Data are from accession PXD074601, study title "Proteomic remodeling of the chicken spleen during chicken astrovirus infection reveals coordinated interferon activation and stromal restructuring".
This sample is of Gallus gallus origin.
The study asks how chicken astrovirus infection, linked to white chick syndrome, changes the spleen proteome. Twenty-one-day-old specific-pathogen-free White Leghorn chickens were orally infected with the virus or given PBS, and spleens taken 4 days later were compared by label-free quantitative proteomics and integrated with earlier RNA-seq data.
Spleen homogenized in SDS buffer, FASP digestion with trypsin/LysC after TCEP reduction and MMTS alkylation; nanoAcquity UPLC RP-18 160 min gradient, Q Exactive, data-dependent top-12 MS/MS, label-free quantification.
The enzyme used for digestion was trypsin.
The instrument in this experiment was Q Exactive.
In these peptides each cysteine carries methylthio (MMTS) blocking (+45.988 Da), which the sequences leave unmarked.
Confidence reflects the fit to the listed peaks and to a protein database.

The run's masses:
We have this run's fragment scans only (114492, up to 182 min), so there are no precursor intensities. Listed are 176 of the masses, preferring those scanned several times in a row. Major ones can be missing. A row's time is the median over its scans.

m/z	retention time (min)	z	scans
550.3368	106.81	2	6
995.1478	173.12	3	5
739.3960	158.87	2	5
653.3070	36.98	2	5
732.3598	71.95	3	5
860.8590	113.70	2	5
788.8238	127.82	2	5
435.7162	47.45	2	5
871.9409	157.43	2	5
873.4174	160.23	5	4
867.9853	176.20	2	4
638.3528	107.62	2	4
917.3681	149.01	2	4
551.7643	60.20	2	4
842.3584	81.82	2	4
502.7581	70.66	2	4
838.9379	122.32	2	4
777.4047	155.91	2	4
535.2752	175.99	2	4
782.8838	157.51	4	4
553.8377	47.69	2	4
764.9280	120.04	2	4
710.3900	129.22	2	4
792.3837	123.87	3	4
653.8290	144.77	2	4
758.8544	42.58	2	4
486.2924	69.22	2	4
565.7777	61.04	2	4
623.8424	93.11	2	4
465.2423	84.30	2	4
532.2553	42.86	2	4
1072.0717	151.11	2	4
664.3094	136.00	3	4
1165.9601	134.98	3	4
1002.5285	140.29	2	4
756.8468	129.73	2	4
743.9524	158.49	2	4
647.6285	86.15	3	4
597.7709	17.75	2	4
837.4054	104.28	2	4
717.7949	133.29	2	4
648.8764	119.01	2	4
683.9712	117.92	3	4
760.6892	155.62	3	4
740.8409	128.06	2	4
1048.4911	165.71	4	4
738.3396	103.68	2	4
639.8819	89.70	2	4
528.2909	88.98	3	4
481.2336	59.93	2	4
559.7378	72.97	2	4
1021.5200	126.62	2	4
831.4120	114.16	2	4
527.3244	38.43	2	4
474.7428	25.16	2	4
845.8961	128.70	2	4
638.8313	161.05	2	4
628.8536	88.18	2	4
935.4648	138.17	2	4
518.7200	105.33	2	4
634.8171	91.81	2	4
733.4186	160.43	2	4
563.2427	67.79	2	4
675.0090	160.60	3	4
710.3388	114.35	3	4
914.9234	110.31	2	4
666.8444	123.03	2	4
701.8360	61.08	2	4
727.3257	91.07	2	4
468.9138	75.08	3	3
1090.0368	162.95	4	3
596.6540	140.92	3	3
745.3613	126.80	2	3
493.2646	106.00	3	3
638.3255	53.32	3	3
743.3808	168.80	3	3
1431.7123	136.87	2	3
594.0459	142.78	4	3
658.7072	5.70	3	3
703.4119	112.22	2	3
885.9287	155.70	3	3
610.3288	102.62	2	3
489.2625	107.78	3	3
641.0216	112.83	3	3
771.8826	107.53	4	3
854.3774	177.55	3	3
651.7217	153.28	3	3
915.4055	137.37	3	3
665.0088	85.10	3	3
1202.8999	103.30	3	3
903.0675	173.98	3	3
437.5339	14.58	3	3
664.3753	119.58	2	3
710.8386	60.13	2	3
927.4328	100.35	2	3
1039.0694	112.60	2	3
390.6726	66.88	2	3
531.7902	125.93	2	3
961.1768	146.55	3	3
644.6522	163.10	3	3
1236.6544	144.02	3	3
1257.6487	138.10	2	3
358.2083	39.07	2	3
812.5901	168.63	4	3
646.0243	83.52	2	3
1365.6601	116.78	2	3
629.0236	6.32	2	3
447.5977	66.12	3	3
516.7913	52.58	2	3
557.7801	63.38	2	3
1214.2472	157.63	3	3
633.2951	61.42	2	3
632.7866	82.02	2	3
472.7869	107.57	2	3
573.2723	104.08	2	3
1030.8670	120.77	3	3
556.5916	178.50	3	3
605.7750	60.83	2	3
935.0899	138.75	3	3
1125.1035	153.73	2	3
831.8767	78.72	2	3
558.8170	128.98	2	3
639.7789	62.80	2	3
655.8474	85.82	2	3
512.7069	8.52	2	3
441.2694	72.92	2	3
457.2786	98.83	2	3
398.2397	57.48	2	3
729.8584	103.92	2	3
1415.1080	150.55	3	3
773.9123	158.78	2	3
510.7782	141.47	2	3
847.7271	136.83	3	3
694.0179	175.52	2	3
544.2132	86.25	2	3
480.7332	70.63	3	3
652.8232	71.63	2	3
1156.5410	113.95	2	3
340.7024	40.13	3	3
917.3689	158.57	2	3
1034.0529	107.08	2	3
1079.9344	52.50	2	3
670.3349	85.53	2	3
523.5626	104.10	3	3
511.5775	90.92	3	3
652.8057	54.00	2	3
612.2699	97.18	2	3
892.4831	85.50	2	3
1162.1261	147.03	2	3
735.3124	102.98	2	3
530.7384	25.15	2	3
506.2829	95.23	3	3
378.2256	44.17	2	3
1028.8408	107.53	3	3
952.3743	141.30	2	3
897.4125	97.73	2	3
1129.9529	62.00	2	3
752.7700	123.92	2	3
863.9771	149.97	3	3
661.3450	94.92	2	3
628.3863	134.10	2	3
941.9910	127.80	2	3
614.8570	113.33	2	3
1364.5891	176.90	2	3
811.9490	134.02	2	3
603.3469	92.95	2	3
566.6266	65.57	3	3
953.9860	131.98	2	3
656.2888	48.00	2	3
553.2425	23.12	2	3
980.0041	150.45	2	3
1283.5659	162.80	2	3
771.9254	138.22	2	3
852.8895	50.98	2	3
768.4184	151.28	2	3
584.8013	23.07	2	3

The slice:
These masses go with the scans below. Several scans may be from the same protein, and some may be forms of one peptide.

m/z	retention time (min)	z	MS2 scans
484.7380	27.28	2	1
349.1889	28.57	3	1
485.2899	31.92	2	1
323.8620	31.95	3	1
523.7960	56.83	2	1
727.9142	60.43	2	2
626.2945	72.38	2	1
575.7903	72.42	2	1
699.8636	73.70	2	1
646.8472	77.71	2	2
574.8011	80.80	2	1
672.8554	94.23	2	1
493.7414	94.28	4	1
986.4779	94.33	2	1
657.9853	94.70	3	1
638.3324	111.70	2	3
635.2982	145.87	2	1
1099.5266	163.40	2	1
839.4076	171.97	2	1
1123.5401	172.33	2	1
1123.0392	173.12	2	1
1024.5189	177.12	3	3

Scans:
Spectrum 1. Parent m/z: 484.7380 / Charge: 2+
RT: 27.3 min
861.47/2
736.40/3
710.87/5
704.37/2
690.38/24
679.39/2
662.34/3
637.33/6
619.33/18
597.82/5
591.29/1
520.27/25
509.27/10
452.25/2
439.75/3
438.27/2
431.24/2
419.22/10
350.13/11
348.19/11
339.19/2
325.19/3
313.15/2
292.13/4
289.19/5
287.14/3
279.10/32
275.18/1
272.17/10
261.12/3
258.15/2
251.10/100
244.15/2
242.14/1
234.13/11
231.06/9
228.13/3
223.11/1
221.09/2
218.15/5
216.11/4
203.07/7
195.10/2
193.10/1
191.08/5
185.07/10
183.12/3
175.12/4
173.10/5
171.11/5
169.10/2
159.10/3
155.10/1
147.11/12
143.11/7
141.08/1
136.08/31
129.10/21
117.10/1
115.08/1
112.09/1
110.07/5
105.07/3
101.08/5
Possible peptides:
1) DYAVTANSK - 99%
Source protein: L-lactate dehydrogenase B chain (LDHB, P00337)
Labelled peaks:
y_3 +NSK: 348.19
y_4 +A: 419.22
y_5 +T: 520.27
y_6 +V: 619.33
y_7 +A: 690.38
b_2 +DY: 279.10
b_3 +A: 350.13
y_1-H2O: 129.10
a_2: 251.10
int. TAN: 287.14
imm Y: 136.08

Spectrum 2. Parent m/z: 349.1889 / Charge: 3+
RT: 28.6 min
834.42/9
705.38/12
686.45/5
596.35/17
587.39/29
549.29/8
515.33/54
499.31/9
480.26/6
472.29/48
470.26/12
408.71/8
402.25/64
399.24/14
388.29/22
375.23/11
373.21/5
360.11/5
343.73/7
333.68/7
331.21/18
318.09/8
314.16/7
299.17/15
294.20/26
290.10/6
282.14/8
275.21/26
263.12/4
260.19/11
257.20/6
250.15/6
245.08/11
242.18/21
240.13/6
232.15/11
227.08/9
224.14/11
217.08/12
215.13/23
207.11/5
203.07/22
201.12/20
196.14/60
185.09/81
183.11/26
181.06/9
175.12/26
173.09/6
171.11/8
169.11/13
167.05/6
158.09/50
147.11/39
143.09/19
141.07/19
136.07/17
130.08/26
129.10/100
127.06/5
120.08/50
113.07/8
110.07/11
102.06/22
Possible peptides:
1) DDEVAQLKK - 99%
Source protein: L-lactate dehydrogenase B chain (LDHB, P00337)
Labelled peaks:
y_1 +K: 147.11
y_2 +K: 275.21
y_3 +L: 388.29
y_5 +AQ: 587.39
y_5^2+: 294.20
y_6 +V: 686.45
y_6^2+: 343.73
b_3 +DDE: 360.11
y_1-H2O: 129.10
y_2-H2O: 257.20
y_7-H2O^2+: 399.24
a_2: 203.07
imm E: 102.06

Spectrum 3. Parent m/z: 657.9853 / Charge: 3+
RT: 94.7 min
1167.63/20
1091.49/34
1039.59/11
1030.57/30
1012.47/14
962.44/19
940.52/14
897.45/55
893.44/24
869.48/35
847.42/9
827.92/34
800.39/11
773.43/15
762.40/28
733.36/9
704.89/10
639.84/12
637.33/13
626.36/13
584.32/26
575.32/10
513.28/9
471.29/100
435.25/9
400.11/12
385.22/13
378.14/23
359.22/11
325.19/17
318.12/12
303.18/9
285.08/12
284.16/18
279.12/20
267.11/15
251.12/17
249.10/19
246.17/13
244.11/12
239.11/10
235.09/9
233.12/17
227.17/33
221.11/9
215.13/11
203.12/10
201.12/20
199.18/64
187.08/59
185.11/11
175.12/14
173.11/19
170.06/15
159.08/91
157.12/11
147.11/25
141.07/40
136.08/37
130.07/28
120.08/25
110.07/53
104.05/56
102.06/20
Possible peptides:
1) GEMMDLQHGSLFLQTHK - 99%
Source protein: L-lactate dehydrogenase B chain (LDHB, P00337)
Labelled peaks:
y_1 +K: 147.11
y_3 +TH: 385.22
y_4 +Q: 513.28
y_5 +L: 626.36
y_6 +F: 773.43
y_9 +GSL: 1030.57
y_10 +H: 1167.63
y_10^2+: 584.32
y_12^2+ +LQ: 704.89
y_13^2+ +D: 762.40
y_14^2+ +M: 827.92
y_15^2+ +M: 893.44
b_3 +GEM: 318.12
y_7-NH3: 869.48
y_7-NH3^2+: 435.25
y_10-H2O^2+: 575.32
y_11-NH3^2+: 639.84
imm E: 102.06
imm M: 104.05
imm H: 110.07
imm F: 120.08

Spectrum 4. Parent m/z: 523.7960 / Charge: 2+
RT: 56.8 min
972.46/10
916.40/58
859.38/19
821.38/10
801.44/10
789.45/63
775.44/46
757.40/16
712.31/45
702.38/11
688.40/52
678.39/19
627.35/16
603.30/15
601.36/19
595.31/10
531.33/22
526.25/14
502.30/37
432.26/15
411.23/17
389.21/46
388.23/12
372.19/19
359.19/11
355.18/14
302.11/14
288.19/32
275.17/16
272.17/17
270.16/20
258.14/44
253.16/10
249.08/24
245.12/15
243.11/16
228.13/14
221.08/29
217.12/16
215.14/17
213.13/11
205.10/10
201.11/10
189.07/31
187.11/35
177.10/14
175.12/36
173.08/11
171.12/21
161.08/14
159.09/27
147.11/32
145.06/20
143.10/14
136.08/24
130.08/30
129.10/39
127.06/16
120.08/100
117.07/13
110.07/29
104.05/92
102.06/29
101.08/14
Possible peptides:
1) SGLTSVINQK - 99%
Source protein: L-lactate dehydrogenase B chain (LDHB, P00337)
Labelled peaks:
y_1 +K: 147.11
y_2 +Q: 275.17
y_3 +N: 389.21
y_4 +I: 502.30
y_5 +V: 601.36
y_6 +S: 688.40
y_7 +T: 789.45
b_2 +SG: 145.06
b_3 +L: 258.14
b_4 +T: 359.19
y_3-NH3: 372.19
a_2: 117.07

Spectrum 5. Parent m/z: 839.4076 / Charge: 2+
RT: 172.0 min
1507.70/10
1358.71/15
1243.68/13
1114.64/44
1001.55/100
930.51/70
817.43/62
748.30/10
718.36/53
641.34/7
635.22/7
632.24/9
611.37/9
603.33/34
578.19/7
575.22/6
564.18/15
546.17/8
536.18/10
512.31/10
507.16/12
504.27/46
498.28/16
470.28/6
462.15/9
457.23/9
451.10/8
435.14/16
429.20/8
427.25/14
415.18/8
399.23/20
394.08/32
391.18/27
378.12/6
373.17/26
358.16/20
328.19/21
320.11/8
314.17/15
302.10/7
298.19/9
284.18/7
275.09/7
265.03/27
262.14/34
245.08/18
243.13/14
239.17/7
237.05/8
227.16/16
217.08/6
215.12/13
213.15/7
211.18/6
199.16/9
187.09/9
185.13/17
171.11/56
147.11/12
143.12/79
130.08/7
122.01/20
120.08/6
Possible peptides:
1) GLCDELALVDVLEDK - 99%
Source protein: L-lactate dehydrogenase B chain (LDHB, P00337)
Labelled peaks:
y_1 +K: 147.11
y_2 +D: 262.14
y_3 +E: 391.18
y_4 +L: 504.27
y_5 +V: 603.33
y_6 +D: 718.36
y_7 +V: 817.43
y_8 +L: 930.51
y_9 +A: 1001.55
y_10 +L: 1114.64
y_11 +E: 1243.68
y_12 +D: 1358.71
y_13 +C: 1507.70
b_2 +GL: 171.11
b_3 +C: 320.11
b_5 +DE: 564.18
b_7 +LA: 748.30
y_3-H2O: 373.17
b_3-H2O: 302.10
b_5-H2O: 546.17
a_2: 143.12
a_5: 536.18
int. EL: 243.13
int. CD: 265.03
int. ELA: 314.17
int. LVD: 328.19
int. DEL: 358.16
int. LCD: 378.12
int. CDE: 394.08
int. ELAL: 427.25
int. DELA: 429.20
int. DVLE: 457.23
int. LCDE: 507.16

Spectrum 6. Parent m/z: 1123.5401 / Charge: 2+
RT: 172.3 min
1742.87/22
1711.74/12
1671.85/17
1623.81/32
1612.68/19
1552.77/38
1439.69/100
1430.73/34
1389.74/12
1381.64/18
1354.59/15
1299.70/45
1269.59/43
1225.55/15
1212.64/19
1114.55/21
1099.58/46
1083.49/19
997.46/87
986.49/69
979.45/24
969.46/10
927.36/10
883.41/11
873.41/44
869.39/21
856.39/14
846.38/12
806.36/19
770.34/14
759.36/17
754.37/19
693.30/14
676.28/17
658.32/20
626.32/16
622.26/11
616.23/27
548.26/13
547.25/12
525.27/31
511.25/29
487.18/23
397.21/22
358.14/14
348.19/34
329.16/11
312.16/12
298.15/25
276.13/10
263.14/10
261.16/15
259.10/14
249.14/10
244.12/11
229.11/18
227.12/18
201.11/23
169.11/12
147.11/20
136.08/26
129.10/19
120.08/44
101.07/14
Possible peptides:
1) GYTNWAIGLSVAELCETMLK selected as M+1 - 90%
Source protein: L-lactate dehydrogenase B chain (LDHB, P00337)
Labelled peaks:
y_1 +K: 147.11
y_6: 770.34
y_7 +L: 883.41
y_9 +AE: 1083.49
y_11 +SV: 1269.59
y_13 +GL: 1439.69
y_14 +I: 1552.77
y_15 +A: 1623.81
b_5: 622.26
b_6 +A: 693.30
b_6-NH3: 676.28
b_8-NH3: 846.38
parent-NH3^2+: 1114.55
imm Y: 136.08

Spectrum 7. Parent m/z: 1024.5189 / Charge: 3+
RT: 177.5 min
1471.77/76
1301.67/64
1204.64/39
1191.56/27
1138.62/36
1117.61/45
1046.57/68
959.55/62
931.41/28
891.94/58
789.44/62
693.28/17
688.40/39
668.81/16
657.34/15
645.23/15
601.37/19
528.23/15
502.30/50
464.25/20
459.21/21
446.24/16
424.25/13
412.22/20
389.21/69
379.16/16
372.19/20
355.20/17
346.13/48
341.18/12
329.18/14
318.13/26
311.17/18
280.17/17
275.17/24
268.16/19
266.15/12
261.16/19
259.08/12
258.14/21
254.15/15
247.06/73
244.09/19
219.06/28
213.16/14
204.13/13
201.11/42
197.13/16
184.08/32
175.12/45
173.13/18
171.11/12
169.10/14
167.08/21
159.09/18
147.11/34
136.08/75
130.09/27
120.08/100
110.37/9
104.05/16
Relative to scan 4, this peptide measures about 2024.96 Da heavier. The peaks in common include scan 4's y_1, y_2, y_3, y_4, y_5, y_6 and y_7.
Possible peptides:
1) GTYGIENDVFLSLPCVLSASGLTSVINQK - 90%
Source protein: L-lactate dehydrogenase B chain (LDHB, P00337)
Labelled peaks:
y_1 +K: 147.11
y_2 +Q: 275.17
y_3 +N: 389.21
y_4 +I: 502.30
y_5 +V: 601.37
y_6 +S: 688.40
y_7 +T: 789.44
y_9 +GL: 959.55
y_10 +S: 1046.57
y_11 +A: 1117.61
y_12 +S: 1204.64
b_4: 379.16
y_1-NH3: 130.09
y_3-NH3: 372.19
b_9-H2O: 931.41
b_11-H2O: 1191.56
int. GI: 171.11
int. VL: 213.16
int. PC-CO: 219.06
int. EN: 244.09
int. PC: 247.06
int. ASGL: 329.18
int. PCV: 346.13
int. LPCV: 459.21
imm F: 120.08
imm Y: 136.08

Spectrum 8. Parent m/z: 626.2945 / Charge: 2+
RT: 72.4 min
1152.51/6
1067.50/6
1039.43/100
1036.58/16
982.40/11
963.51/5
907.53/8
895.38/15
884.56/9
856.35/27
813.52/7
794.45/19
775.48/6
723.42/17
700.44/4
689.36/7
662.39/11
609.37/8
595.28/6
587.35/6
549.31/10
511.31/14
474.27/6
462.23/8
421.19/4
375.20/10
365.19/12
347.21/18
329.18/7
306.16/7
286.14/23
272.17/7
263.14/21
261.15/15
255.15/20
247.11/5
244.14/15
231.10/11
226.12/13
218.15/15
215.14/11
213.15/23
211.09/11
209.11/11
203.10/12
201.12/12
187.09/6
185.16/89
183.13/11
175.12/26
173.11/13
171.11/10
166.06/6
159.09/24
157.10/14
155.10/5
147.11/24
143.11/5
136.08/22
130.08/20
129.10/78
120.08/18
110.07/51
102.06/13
Possible peptides:
1) VIGSGCNLDTAR - 99%
Source protein: L-lactate dehydrogenase B chain (LDHB, P00337)
Labelled peaks:
y_1 +R: 175.12
y_3 +TA: 347.21
y_4 +D: 462.23
y_6 +NL: 689.36
y_8 +GC: 895.38
y_9 +S: 982.40
y_10 +G: 1039.43
y_11 +I: 1152.51
Likely co-fragmented peptide: NLHALILVNNK [z=2] - y_1 147.11, b_3 365.19, y_3 375.20, y_4 474.27, b_5 549.31, y_5 587.35, y_6 700.44, b_7 775.48, y_7 813.52, y_8 884.56

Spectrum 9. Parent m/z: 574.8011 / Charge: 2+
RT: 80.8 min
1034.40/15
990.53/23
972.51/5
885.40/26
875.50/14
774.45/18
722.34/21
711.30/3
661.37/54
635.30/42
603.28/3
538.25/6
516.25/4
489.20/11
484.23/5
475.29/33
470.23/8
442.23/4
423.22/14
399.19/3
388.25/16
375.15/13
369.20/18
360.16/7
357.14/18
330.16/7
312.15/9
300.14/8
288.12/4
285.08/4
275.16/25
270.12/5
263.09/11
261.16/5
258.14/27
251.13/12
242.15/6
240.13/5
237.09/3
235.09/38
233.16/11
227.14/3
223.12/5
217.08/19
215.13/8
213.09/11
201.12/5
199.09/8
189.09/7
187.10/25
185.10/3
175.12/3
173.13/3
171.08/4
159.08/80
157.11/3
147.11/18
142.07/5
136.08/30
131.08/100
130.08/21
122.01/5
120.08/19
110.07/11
Possible peptides:
1) SADTLWSIQK - 99%
Source protein: L-lactate dehydrogenase B chain (LDHB, P00337)
Labelled peaks:
y_1 +K: 147.11
y_4 +SIQ: 475.29
y_5 +W: 661.37
y_6 +L: 774.45
y_7 +T: 875.50
y_8 +D: 990.53
b_4: 375.15
y_2-NH3: 258.14
y_8-H2O: 972.51
b_4-H2O: 357.14
b_5-H2O: 470.23
a_2: 131.08
int. ADT: 288.12

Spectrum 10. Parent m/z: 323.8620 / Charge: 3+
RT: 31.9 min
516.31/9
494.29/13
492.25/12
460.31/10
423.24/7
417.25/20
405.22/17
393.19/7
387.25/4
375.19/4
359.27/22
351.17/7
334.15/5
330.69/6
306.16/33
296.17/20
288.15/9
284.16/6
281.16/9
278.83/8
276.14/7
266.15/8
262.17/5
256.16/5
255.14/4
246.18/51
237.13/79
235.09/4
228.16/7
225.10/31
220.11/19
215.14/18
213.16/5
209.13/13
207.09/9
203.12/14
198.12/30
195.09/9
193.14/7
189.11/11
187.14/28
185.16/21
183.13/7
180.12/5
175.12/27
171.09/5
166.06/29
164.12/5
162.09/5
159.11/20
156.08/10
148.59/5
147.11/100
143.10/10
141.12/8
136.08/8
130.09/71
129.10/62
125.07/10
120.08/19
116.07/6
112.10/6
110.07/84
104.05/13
Possible peptides:
1) VHSVSTLVK - 99%
Source protein: L-lactate dehydrogenase B chain (LDHB, P00337)
Labelled peaks:
y_1 +K: 147.11
y_2 +V: 246.18
y_3 +L: 359.27
y_4 +T: 460.31
b_2 +VH: 237.13
b_4 +SV: 423.24
y_1-H2O: 129.10
y_1-NH3: 130.09
b_4-H2O: 405.22
b_5-H2O: 492.25
a_3: 296.17
int. LV-CO: 185.16
int. HS-H2O: 207.09
int. LV: 213.16
int. TL: 215.14
int. HS: 225.10
imm H: 110.07

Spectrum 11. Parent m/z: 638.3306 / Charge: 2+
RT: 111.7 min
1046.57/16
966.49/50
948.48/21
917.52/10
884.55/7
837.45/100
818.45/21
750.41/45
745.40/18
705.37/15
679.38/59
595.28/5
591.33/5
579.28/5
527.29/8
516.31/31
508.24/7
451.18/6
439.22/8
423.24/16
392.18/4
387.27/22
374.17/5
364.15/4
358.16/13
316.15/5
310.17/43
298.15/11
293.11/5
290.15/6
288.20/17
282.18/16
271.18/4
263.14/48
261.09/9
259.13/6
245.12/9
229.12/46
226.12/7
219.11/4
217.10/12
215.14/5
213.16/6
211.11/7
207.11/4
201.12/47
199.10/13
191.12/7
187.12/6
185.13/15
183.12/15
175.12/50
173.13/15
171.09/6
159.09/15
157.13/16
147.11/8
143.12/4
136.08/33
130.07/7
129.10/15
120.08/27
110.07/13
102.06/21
Possible peptides:
1) [Gln->pyro-Glu]-QVVESAYEVIR - 99%
Source protein: L-lactate dehydrogenase B chain (LDHB, P00337)
Labelled peaks:
y_1 +R: 175.12
y_2 +I: 288.20
y_3 +V: 387.27
y_4 +E: 516.31
y_5 +Y: 679.38
y_6 +A: 750.41
y_7 +S: 837.45
y_8 +E: 966.49
b_2 +[Gln->pyro-Glu]-QV: 211.11
b_3 +V: 310.17
b_4 +E: 439.22
y_2-NH3: 271.18
y_8-H2O: 948.48
b_5-H2O: 508.24
b_6-H2O: 579.28
a_3: 282.18
int. VE-CO: 201.12
int. VI: 213.16
int. VE: 229.12
int. YE: 293.11
int. VES: 316.15
int. AYE: 364.15
int. YEV-H2O: 374.17
int. YEV: 392.18
int. ESAY: 451.18
imm E: 102.06
imm Y: 136.08

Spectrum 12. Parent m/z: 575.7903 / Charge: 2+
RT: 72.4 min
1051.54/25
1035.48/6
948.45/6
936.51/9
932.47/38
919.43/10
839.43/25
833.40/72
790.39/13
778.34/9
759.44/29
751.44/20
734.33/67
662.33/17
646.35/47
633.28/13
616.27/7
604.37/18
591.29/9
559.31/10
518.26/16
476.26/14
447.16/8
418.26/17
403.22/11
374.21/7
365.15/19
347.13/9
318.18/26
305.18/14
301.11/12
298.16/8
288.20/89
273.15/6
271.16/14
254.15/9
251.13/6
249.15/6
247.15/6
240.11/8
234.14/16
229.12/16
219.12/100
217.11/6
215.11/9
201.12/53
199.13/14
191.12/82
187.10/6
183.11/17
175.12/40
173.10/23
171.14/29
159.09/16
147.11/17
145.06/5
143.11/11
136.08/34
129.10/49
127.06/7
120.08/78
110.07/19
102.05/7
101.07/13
Possible peptides:
1) AFVVTDDDIR - 99%
Source protein: Methyl-CpG binding domain protein 2 (MBD2, A0A8V0YGD8)
Labelled peaks:
y_2 +IR: 288.20
y_4 +DD: 518.26
y_5 +D: 633.28
y_6 +T: 734.33
y_7 +V: 833.40
y_8 +V: 932.47
b_2 +AF: 219.12
b_3 +V: 318.18
a_2: 191.12
int. VT-H2O: 183.11
int. VT: 201.12
int. DI: 229.12
int. FV: 247.15
imm F: 120.08

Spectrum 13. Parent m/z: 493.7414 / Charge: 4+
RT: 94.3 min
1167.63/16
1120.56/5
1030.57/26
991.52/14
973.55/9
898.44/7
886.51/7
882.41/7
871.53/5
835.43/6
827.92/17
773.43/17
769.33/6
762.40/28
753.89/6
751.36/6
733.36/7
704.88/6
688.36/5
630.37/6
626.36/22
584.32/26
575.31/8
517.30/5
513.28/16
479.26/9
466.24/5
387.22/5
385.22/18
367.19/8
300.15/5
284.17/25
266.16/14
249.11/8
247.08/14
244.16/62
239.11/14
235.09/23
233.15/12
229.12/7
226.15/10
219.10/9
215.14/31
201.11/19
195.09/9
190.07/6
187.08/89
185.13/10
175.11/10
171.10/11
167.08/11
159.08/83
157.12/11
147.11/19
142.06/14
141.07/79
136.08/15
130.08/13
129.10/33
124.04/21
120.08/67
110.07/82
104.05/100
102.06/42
Same neutral mass as scan 3, in a different charge state and at about the same time. Shared peaks include that scan's y_5, y_6, y_9, y_10, y_10^2+, y_12^2+, y_13^2+ and y_14^2+.
Possible peptides:
1) GEMMDLQHGSLFLQTHK - 99%
Source protein: L-lactate dehydrogenase B chain (LDHB, P00337)
Labelled peaks:
y_1 +K: 147.11
y_2 +H: 284.17
y_3 +T: 385.22
y_4 +Q: 513.28
y_5 +L: 626.36
y_6 +F: 773.43
y_6^2+: 387.22
y_7 +L: 886.51
y_8 +S: 973.55
y_9 +G: 1030.57
y_10 +H: 1167.63
y_10^2+: 584.32
y_12^2+ +LQ: 704.88
y_13^2+ +D: 762.40
y_14^2+ +M: 827.92
y_1-H2O: 129.10
y_10-H2O^2+: 575.31
y_13-NH3^2+: 753.89
a_2: 159.08
int. HG: 195.09
int. DL: 229.12
int. TH: 239.11
imm E: 102.06
imm M: 104.05
imm H: 110.07
imm F: 120.08

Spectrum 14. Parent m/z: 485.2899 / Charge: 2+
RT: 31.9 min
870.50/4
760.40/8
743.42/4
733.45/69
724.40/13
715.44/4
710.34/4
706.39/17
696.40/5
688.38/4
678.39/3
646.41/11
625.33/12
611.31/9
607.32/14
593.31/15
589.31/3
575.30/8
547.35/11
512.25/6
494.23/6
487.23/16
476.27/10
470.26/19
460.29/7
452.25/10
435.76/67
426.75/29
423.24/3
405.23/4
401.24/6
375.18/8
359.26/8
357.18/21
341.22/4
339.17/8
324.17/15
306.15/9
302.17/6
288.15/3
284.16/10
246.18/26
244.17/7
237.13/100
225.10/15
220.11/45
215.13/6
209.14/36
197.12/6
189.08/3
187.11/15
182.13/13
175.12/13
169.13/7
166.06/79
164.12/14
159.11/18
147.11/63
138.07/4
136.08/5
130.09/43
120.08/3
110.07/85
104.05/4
Same neutral mass as scan 10, at another charge and at about the same time. Recurring here: that scan's b_2, b_4, y_1 and y_2.
Possible peptides:
1) VHSVSTLVK - 99%
Source protein: L-lactate dehydrogenase B chain (LDHB, P00337)
Labelled peaks:
y_1 +K: 147.11
y_2 +V: 246.18
y_5 +STL: 547.35
y_6 +V: 646.41
y_7 +S: 733.45
y_8 +H: 870.50
y_8^2+: 435.76
b_2 +VH: 237.13
b_3 +S: 324.17
b_4 +V: 423.24
b_6 +ST: 611.31
b_7 +L: 724.40
y_1-NH3: 130.09
y_7-H2O: 715.44
y_8-H2O^2+: 426.75
b_3-H2O: 306.15
b_4-H2O: 405.23
b_6-H2O: 593.31
b_7-H2O: 706.39
a_2: 209.14
a_7: 696.40
int. SV: 187.11
int. HS: 225.10
int. STL: 302.17
int. VSTL: 401.24
imm H: 110.07

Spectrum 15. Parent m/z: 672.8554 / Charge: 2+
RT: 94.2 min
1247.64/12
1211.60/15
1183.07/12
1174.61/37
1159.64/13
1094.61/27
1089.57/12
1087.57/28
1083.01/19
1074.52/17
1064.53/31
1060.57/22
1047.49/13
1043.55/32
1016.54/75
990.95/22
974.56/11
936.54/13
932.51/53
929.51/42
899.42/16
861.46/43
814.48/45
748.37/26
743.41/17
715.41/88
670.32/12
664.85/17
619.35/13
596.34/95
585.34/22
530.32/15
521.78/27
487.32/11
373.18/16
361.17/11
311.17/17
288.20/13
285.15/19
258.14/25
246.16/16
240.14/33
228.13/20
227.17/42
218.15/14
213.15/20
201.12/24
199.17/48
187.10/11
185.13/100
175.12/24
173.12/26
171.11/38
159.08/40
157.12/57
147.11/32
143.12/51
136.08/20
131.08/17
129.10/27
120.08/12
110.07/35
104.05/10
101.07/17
Possible peptides:
1) GLSASDVGQEILR - 90%
Source protein: Methyl-CpG binding domain protein 2 (MBD2, A0A8V0YGD8)
Labelled peaks:
y_1 +R: 175.12
y_2 +L: 288.20
y_6: 715.41
y_7 +V: 814.48
y_8 +D: 929.51
y_9 +S: 1016.54
y_10 +A: 1087.57
y_11 +S: 1174.61
b_2 +GL: 171.11
b_3 +S: 258.14
b_3-H2O: 240.14
b_4-H2O: 311.17
a_2: 143.12
imm Q: 101.07

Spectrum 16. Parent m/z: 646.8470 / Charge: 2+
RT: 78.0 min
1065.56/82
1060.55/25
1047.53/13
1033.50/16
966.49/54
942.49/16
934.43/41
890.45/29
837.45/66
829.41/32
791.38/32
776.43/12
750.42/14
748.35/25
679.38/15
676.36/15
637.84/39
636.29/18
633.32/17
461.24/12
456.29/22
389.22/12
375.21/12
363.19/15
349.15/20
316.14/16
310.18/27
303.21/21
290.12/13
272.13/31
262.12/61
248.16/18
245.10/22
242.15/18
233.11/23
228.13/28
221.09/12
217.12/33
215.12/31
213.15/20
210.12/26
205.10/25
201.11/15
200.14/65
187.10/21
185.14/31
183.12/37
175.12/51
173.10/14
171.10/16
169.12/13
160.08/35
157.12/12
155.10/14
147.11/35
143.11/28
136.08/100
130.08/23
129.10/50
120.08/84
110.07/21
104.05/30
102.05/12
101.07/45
Against scan 11, this peptide measures about 17.03 Da heavier. The peaks in common include that scan's y_1, y_5, y_7 and y_8. Shifted by that mass: scan 11's b_2 to 228.13.
Possible peptides:
1) QVVESAYEVIR - 99%
Source protein: L-lactate dehydrogenase B chain (LDHB, P00337)
Labelled peaks:
y_1 +R: 175.12
y_5: 679.38
y_7 +SA: 837.45
y_8 +E: 966.49
y_9 +V: 1065.56
b_2 +QV: 228.13
b_2-H2O: 210.12
b_3-NH3: 310.18
a_1: 101.07
a_2: 200.14
parent-H2O^2+: 637.84
imm Y: 136.08
Likely co-fragmented peptide: MTGLVDEAIDTK [z=2] - y_2 248.16, b_3 290.12, y_3 363.19, y_7 791.38, y_8 890.45, y_10 1060.55

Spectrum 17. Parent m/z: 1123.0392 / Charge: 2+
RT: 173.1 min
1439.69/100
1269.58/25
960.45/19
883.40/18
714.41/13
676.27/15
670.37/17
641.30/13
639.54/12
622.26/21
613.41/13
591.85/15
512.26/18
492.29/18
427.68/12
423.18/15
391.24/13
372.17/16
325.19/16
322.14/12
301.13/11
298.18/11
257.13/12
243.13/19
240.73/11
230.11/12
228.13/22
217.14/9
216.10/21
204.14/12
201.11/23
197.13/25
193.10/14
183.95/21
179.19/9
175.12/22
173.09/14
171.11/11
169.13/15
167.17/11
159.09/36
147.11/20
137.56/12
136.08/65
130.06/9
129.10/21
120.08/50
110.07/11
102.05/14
Possible peptides:
1) GYTNWAIGLSVAELCETMLK - 90%
Source protein: L-lactate dehydrogenase B chain (LDHB, P00337)
Labelled peaks:
y_1 +K: 147.11
y_3 +ML: 391.24
y_4 +T: 492.29
y_7 +LCE: 883.40
y_11: 1269.58
y_13 +GL: 1439.69
b_3 +GYT: 322.14
b_5 +NW: 622.26
y_1-H2O: 129.10
b_6-NH3: 676.27
a_2: 193.10
int. NWA: 372.17
imm E: 102.05
imm Y: 136.08

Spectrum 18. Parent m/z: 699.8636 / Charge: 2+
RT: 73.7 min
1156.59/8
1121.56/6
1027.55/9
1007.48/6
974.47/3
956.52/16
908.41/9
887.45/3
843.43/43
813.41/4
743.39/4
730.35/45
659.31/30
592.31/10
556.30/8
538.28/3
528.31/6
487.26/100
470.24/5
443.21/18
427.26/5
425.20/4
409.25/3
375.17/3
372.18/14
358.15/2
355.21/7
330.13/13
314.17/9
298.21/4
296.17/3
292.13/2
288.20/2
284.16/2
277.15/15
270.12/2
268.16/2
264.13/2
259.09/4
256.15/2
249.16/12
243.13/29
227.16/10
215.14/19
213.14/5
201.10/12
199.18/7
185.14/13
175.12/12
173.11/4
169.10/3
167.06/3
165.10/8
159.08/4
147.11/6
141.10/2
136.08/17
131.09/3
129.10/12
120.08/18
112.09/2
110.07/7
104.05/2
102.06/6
Possible peptides:
1) LEEALLAGDPAGSR - 99%
Source protein: Methyl-CpG binding domain protein 2 (MBD2, A0A8V0YGD8)
Labelled peaks:
y_1 +R: 175.12
y_5: 487.26
y_7 +GD: 659.31
y_8 +A: 730.35
y_9 +L: 843.43
y_10 +L: 956.52
y_11 +A: 1027.55
y_12 +E: 1156.59
b_2 +LE: 243.13
b_3 +E: 372.18
b_4 +A: 443.21
b_5 +L: 556.30
y_5-NH3: 470.24
b_4-H2O: 425.20
a_2: 215.14
a_5: 528.31
int. ALL: 298.21
int. EAL: 314.17
int. EALL: 427.26
imm E: 102.06
imm R-NH3: 112.09

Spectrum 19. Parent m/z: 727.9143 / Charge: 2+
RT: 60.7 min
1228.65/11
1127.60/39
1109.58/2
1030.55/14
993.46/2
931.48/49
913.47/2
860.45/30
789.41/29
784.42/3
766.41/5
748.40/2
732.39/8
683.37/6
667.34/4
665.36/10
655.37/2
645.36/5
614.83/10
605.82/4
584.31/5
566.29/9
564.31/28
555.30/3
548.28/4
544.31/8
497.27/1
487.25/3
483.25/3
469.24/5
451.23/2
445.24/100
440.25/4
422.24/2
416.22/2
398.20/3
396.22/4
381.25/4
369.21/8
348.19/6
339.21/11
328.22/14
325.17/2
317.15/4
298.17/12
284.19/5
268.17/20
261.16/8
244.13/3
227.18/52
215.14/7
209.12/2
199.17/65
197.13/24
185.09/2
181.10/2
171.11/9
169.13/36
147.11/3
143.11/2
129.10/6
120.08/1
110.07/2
Possible peptides:
1) LITPVAAGSTVPSNK - 99%
Source protein: L-lactate dehydrogenase B chain (LDHB, P00337)
Labelled peaks:
y_1 +K: 147.11
y_2 +N: 261.16
y_3 +S: 348.19
y_4 +P: 445.24
y_5 +V: 544.31
y_6 +T: 645.36
y_7 +S: 732.39
y_8 +G: 789.41
y_9 +A: 860.45
y_10 +A: 931.48
y_11 +V: 1030.55
y_12 +P: 1127.60
y_12^2+: 564.31
y_13 +T: 1228.65
y_13^2+: 614.83
b_2 +LI: 227.18
b_3 +T: 328.22
y_2-NH3: 244.13
y_10-H2O: 913.47
y_12-H2O^2+: 555.30
y_13-H2O^2+: 605.82
int. PV-CO: 169.13
int. VA: 171.11
int. PS: 185.09
int. PV: 197.13
int. IT: 215.14
int. PVA: 268.17
int. TPV: 298.17
int. AGST: 317.15
int. PVAA: 339.21
int. TPVA: 369.21
int. PVAAG: 396.22
int. VPSN: 398.20
int. PVAAGS: 483.25

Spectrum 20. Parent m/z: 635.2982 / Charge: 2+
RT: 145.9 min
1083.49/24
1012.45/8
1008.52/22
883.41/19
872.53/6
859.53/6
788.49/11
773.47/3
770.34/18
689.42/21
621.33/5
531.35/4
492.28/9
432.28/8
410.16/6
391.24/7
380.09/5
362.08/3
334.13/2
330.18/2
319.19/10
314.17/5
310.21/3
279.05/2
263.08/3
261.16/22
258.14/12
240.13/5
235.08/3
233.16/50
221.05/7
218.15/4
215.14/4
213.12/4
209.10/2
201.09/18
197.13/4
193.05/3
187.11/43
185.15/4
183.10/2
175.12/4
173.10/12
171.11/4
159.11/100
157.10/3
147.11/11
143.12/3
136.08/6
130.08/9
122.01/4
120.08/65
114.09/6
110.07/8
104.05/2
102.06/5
Against scan 17, this peptide measures about 975.48 Da lighter. Shared peaks include scan 17's y_1, y_3, y_4 and y_7.
Possible peptides:
1) SVAELCETMLK - 99%
Source protein: L-lactate dehydrogenase B chain (LDHB, P00337)
Labelled peaks:
y_1 +K: 147.11
y_3 +ML: 391.24
y_4 +T: 492.28
y_5 +E: 621.33
y_6 +C: 770.34
y_7 +L: 883.41
y_8 +E: 1012.45
y_9 +A: 1083.49
b_2 +SV: 187.11
b_3 +A: 258.14
b_3-H2O: 240.13
a_2: 159.11
int. VA-CO: 143.12
int. VA: 171.11
int. CE: 279.05
int. AEL: 314.17
int. CET-H2O: 362.08
int. CET: 380.09
imm E: 102.06
imm M: 104.05

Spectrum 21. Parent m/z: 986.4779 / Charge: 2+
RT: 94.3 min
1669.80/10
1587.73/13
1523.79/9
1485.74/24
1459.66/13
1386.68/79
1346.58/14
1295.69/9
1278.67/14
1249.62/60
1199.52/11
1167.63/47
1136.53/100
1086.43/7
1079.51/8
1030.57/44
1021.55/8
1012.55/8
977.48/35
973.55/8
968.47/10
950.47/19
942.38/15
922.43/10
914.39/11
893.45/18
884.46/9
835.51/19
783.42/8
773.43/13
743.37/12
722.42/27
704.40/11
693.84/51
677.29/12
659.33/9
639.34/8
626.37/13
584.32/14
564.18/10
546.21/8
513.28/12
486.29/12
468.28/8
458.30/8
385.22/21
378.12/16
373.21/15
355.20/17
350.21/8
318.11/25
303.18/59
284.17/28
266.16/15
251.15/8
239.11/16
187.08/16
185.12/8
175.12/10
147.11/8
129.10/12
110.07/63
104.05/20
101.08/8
Same neutral mass as scan 13, in a different charge state and at about the same time. Recurring here: scan 13's y_3, y_4, y_5, y_6, y_8, y_9, y_10 and y_10^2+.
Possible peptides:
1) GEMMDLQHGSLFLQTHK - 99%
Source protein: L-lactate dehydrogenase B chain (LDHB, P00337)
Labelled peaks:
y_1 +K: 147.11
y_2 +H: 284.17
y_3 +T: 385.22
y_4 +Q: 513.28
y_5 +L: 626.37
y_6 +F: 773.43
y_8 +SL: 973.55
y_9 +G: 1030.57
y_10 +H: 1167.63
y_10^2+: 584.32
y_11 +Q: 1295.69
y_13 +DL: 1523.79
y_15^2+ +MM: 893.45
b_3 +GEM: 318.11
b_5 +MD: 564.18
b_8 +LQH: 942.38
b_10 +GS: 1086.43
b_11 +L: 1199.52
b_12 +F: 1346.58
b_13 +L: 1459.66
b_14 +Q: 1587.73
y_2-H2O: 266.16
y_9-H2O: 1012.55
y_11-NH3: 1278.67
y_11-H2O^2+: 639.34
a_8: 914.39
parent-H2O^2+: 977.48
int. TH: 239.11
int. MMD: 378.12
imm M: 104.05
imm H: 110.07
Likely co-fragmented peptide: LASTLVHLGEYQAAVDGAR [z=2] - y_1 175.12, y_3 303.18, b_4 373.21, b_5 486.29, b_7 722.42, b_8 835.51, y_9 950.47, y_10 1079.51, y_11 1136.53, y_12 1249.62, y_13 1386.68, y_14 1485.74

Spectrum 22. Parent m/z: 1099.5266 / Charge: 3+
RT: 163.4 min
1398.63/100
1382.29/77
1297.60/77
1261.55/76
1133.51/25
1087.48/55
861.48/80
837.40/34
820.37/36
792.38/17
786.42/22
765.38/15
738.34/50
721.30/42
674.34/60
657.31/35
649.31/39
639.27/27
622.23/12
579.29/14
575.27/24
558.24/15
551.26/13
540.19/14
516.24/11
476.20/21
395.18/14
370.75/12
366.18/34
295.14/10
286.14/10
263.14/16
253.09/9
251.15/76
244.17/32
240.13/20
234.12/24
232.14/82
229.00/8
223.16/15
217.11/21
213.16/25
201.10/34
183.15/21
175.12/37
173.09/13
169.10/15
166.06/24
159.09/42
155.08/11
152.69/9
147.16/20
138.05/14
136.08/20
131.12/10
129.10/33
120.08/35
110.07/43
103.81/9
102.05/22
Possible peptides: no peptide assigned

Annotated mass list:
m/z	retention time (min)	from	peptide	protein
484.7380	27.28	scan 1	DYAVTANSK	LDHB
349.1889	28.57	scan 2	DDEVAQLKK	LDHB
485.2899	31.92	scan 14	VHSVSTLVK	LDHB
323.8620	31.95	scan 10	VHSVSTLVK	LDHB
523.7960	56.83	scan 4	SGLTSVINQK	LDHB
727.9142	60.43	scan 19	LITPVAAGSTVPSNK	LDHB
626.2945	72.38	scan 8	VIGSGCNLDTAR	LDHB
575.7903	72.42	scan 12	AFVVTDDDIR	MBD2
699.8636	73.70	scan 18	LEEALLAGDPAGSR	MBD2
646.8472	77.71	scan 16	QVVESAYEVIR	LDHB
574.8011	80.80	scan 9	SADTLWSIQK	LDHB
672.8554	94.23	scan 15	GLSASDVGQEILR	MBD2
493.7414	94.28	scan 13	GEMMDLQHGSLFLQTHK	LDHB
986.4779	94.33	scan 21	GEMMDLQHGSLFLQTHK	LDHB
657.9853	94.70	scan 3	GEMMDLQHGSLFLQTHK	LDHB
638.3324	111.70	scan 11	[Gln->pyro-Glu]-QVVESAYEVIR	LDHB
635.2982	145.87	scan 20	SVAELCETMLK	LDHB
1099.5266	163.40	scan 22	not assigned	-
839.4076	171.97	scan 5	GLCDELALVDVLEDK	LDHB
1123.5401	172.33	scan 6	GYTNWAIGLSVAELCETMLK selected as M+1	LDHB
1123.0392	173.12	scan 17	GYTNWAIGLSVAELCETMLK	LDHB
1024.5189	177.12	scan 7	GTYGIENDVFLSLPCVLSASGLTSVINQK	LDHB

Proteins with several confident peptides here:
- Scans 1, 2, 3, 4, 5, 6, 7, 8, 9, 10, 11, 13, 14, 16, 17, 19, 20 and 21: 13 peptides of L-lactate dehydrogenase B chain (LDHB, P00337). These scans cover residues 8-22, 43-57, 60-76, 82-90, 158-169, 233-243, 246-265, 270-307 and 310-328 of its 333 residues.
- Scans 12, 15 and 18: 3 peptides of Methyl-CpG binding domain protein 2 (MBD2, A0A8V0YGD8). These scans cover residues 146-158, 218-227 and 240-253 of its 281 residues.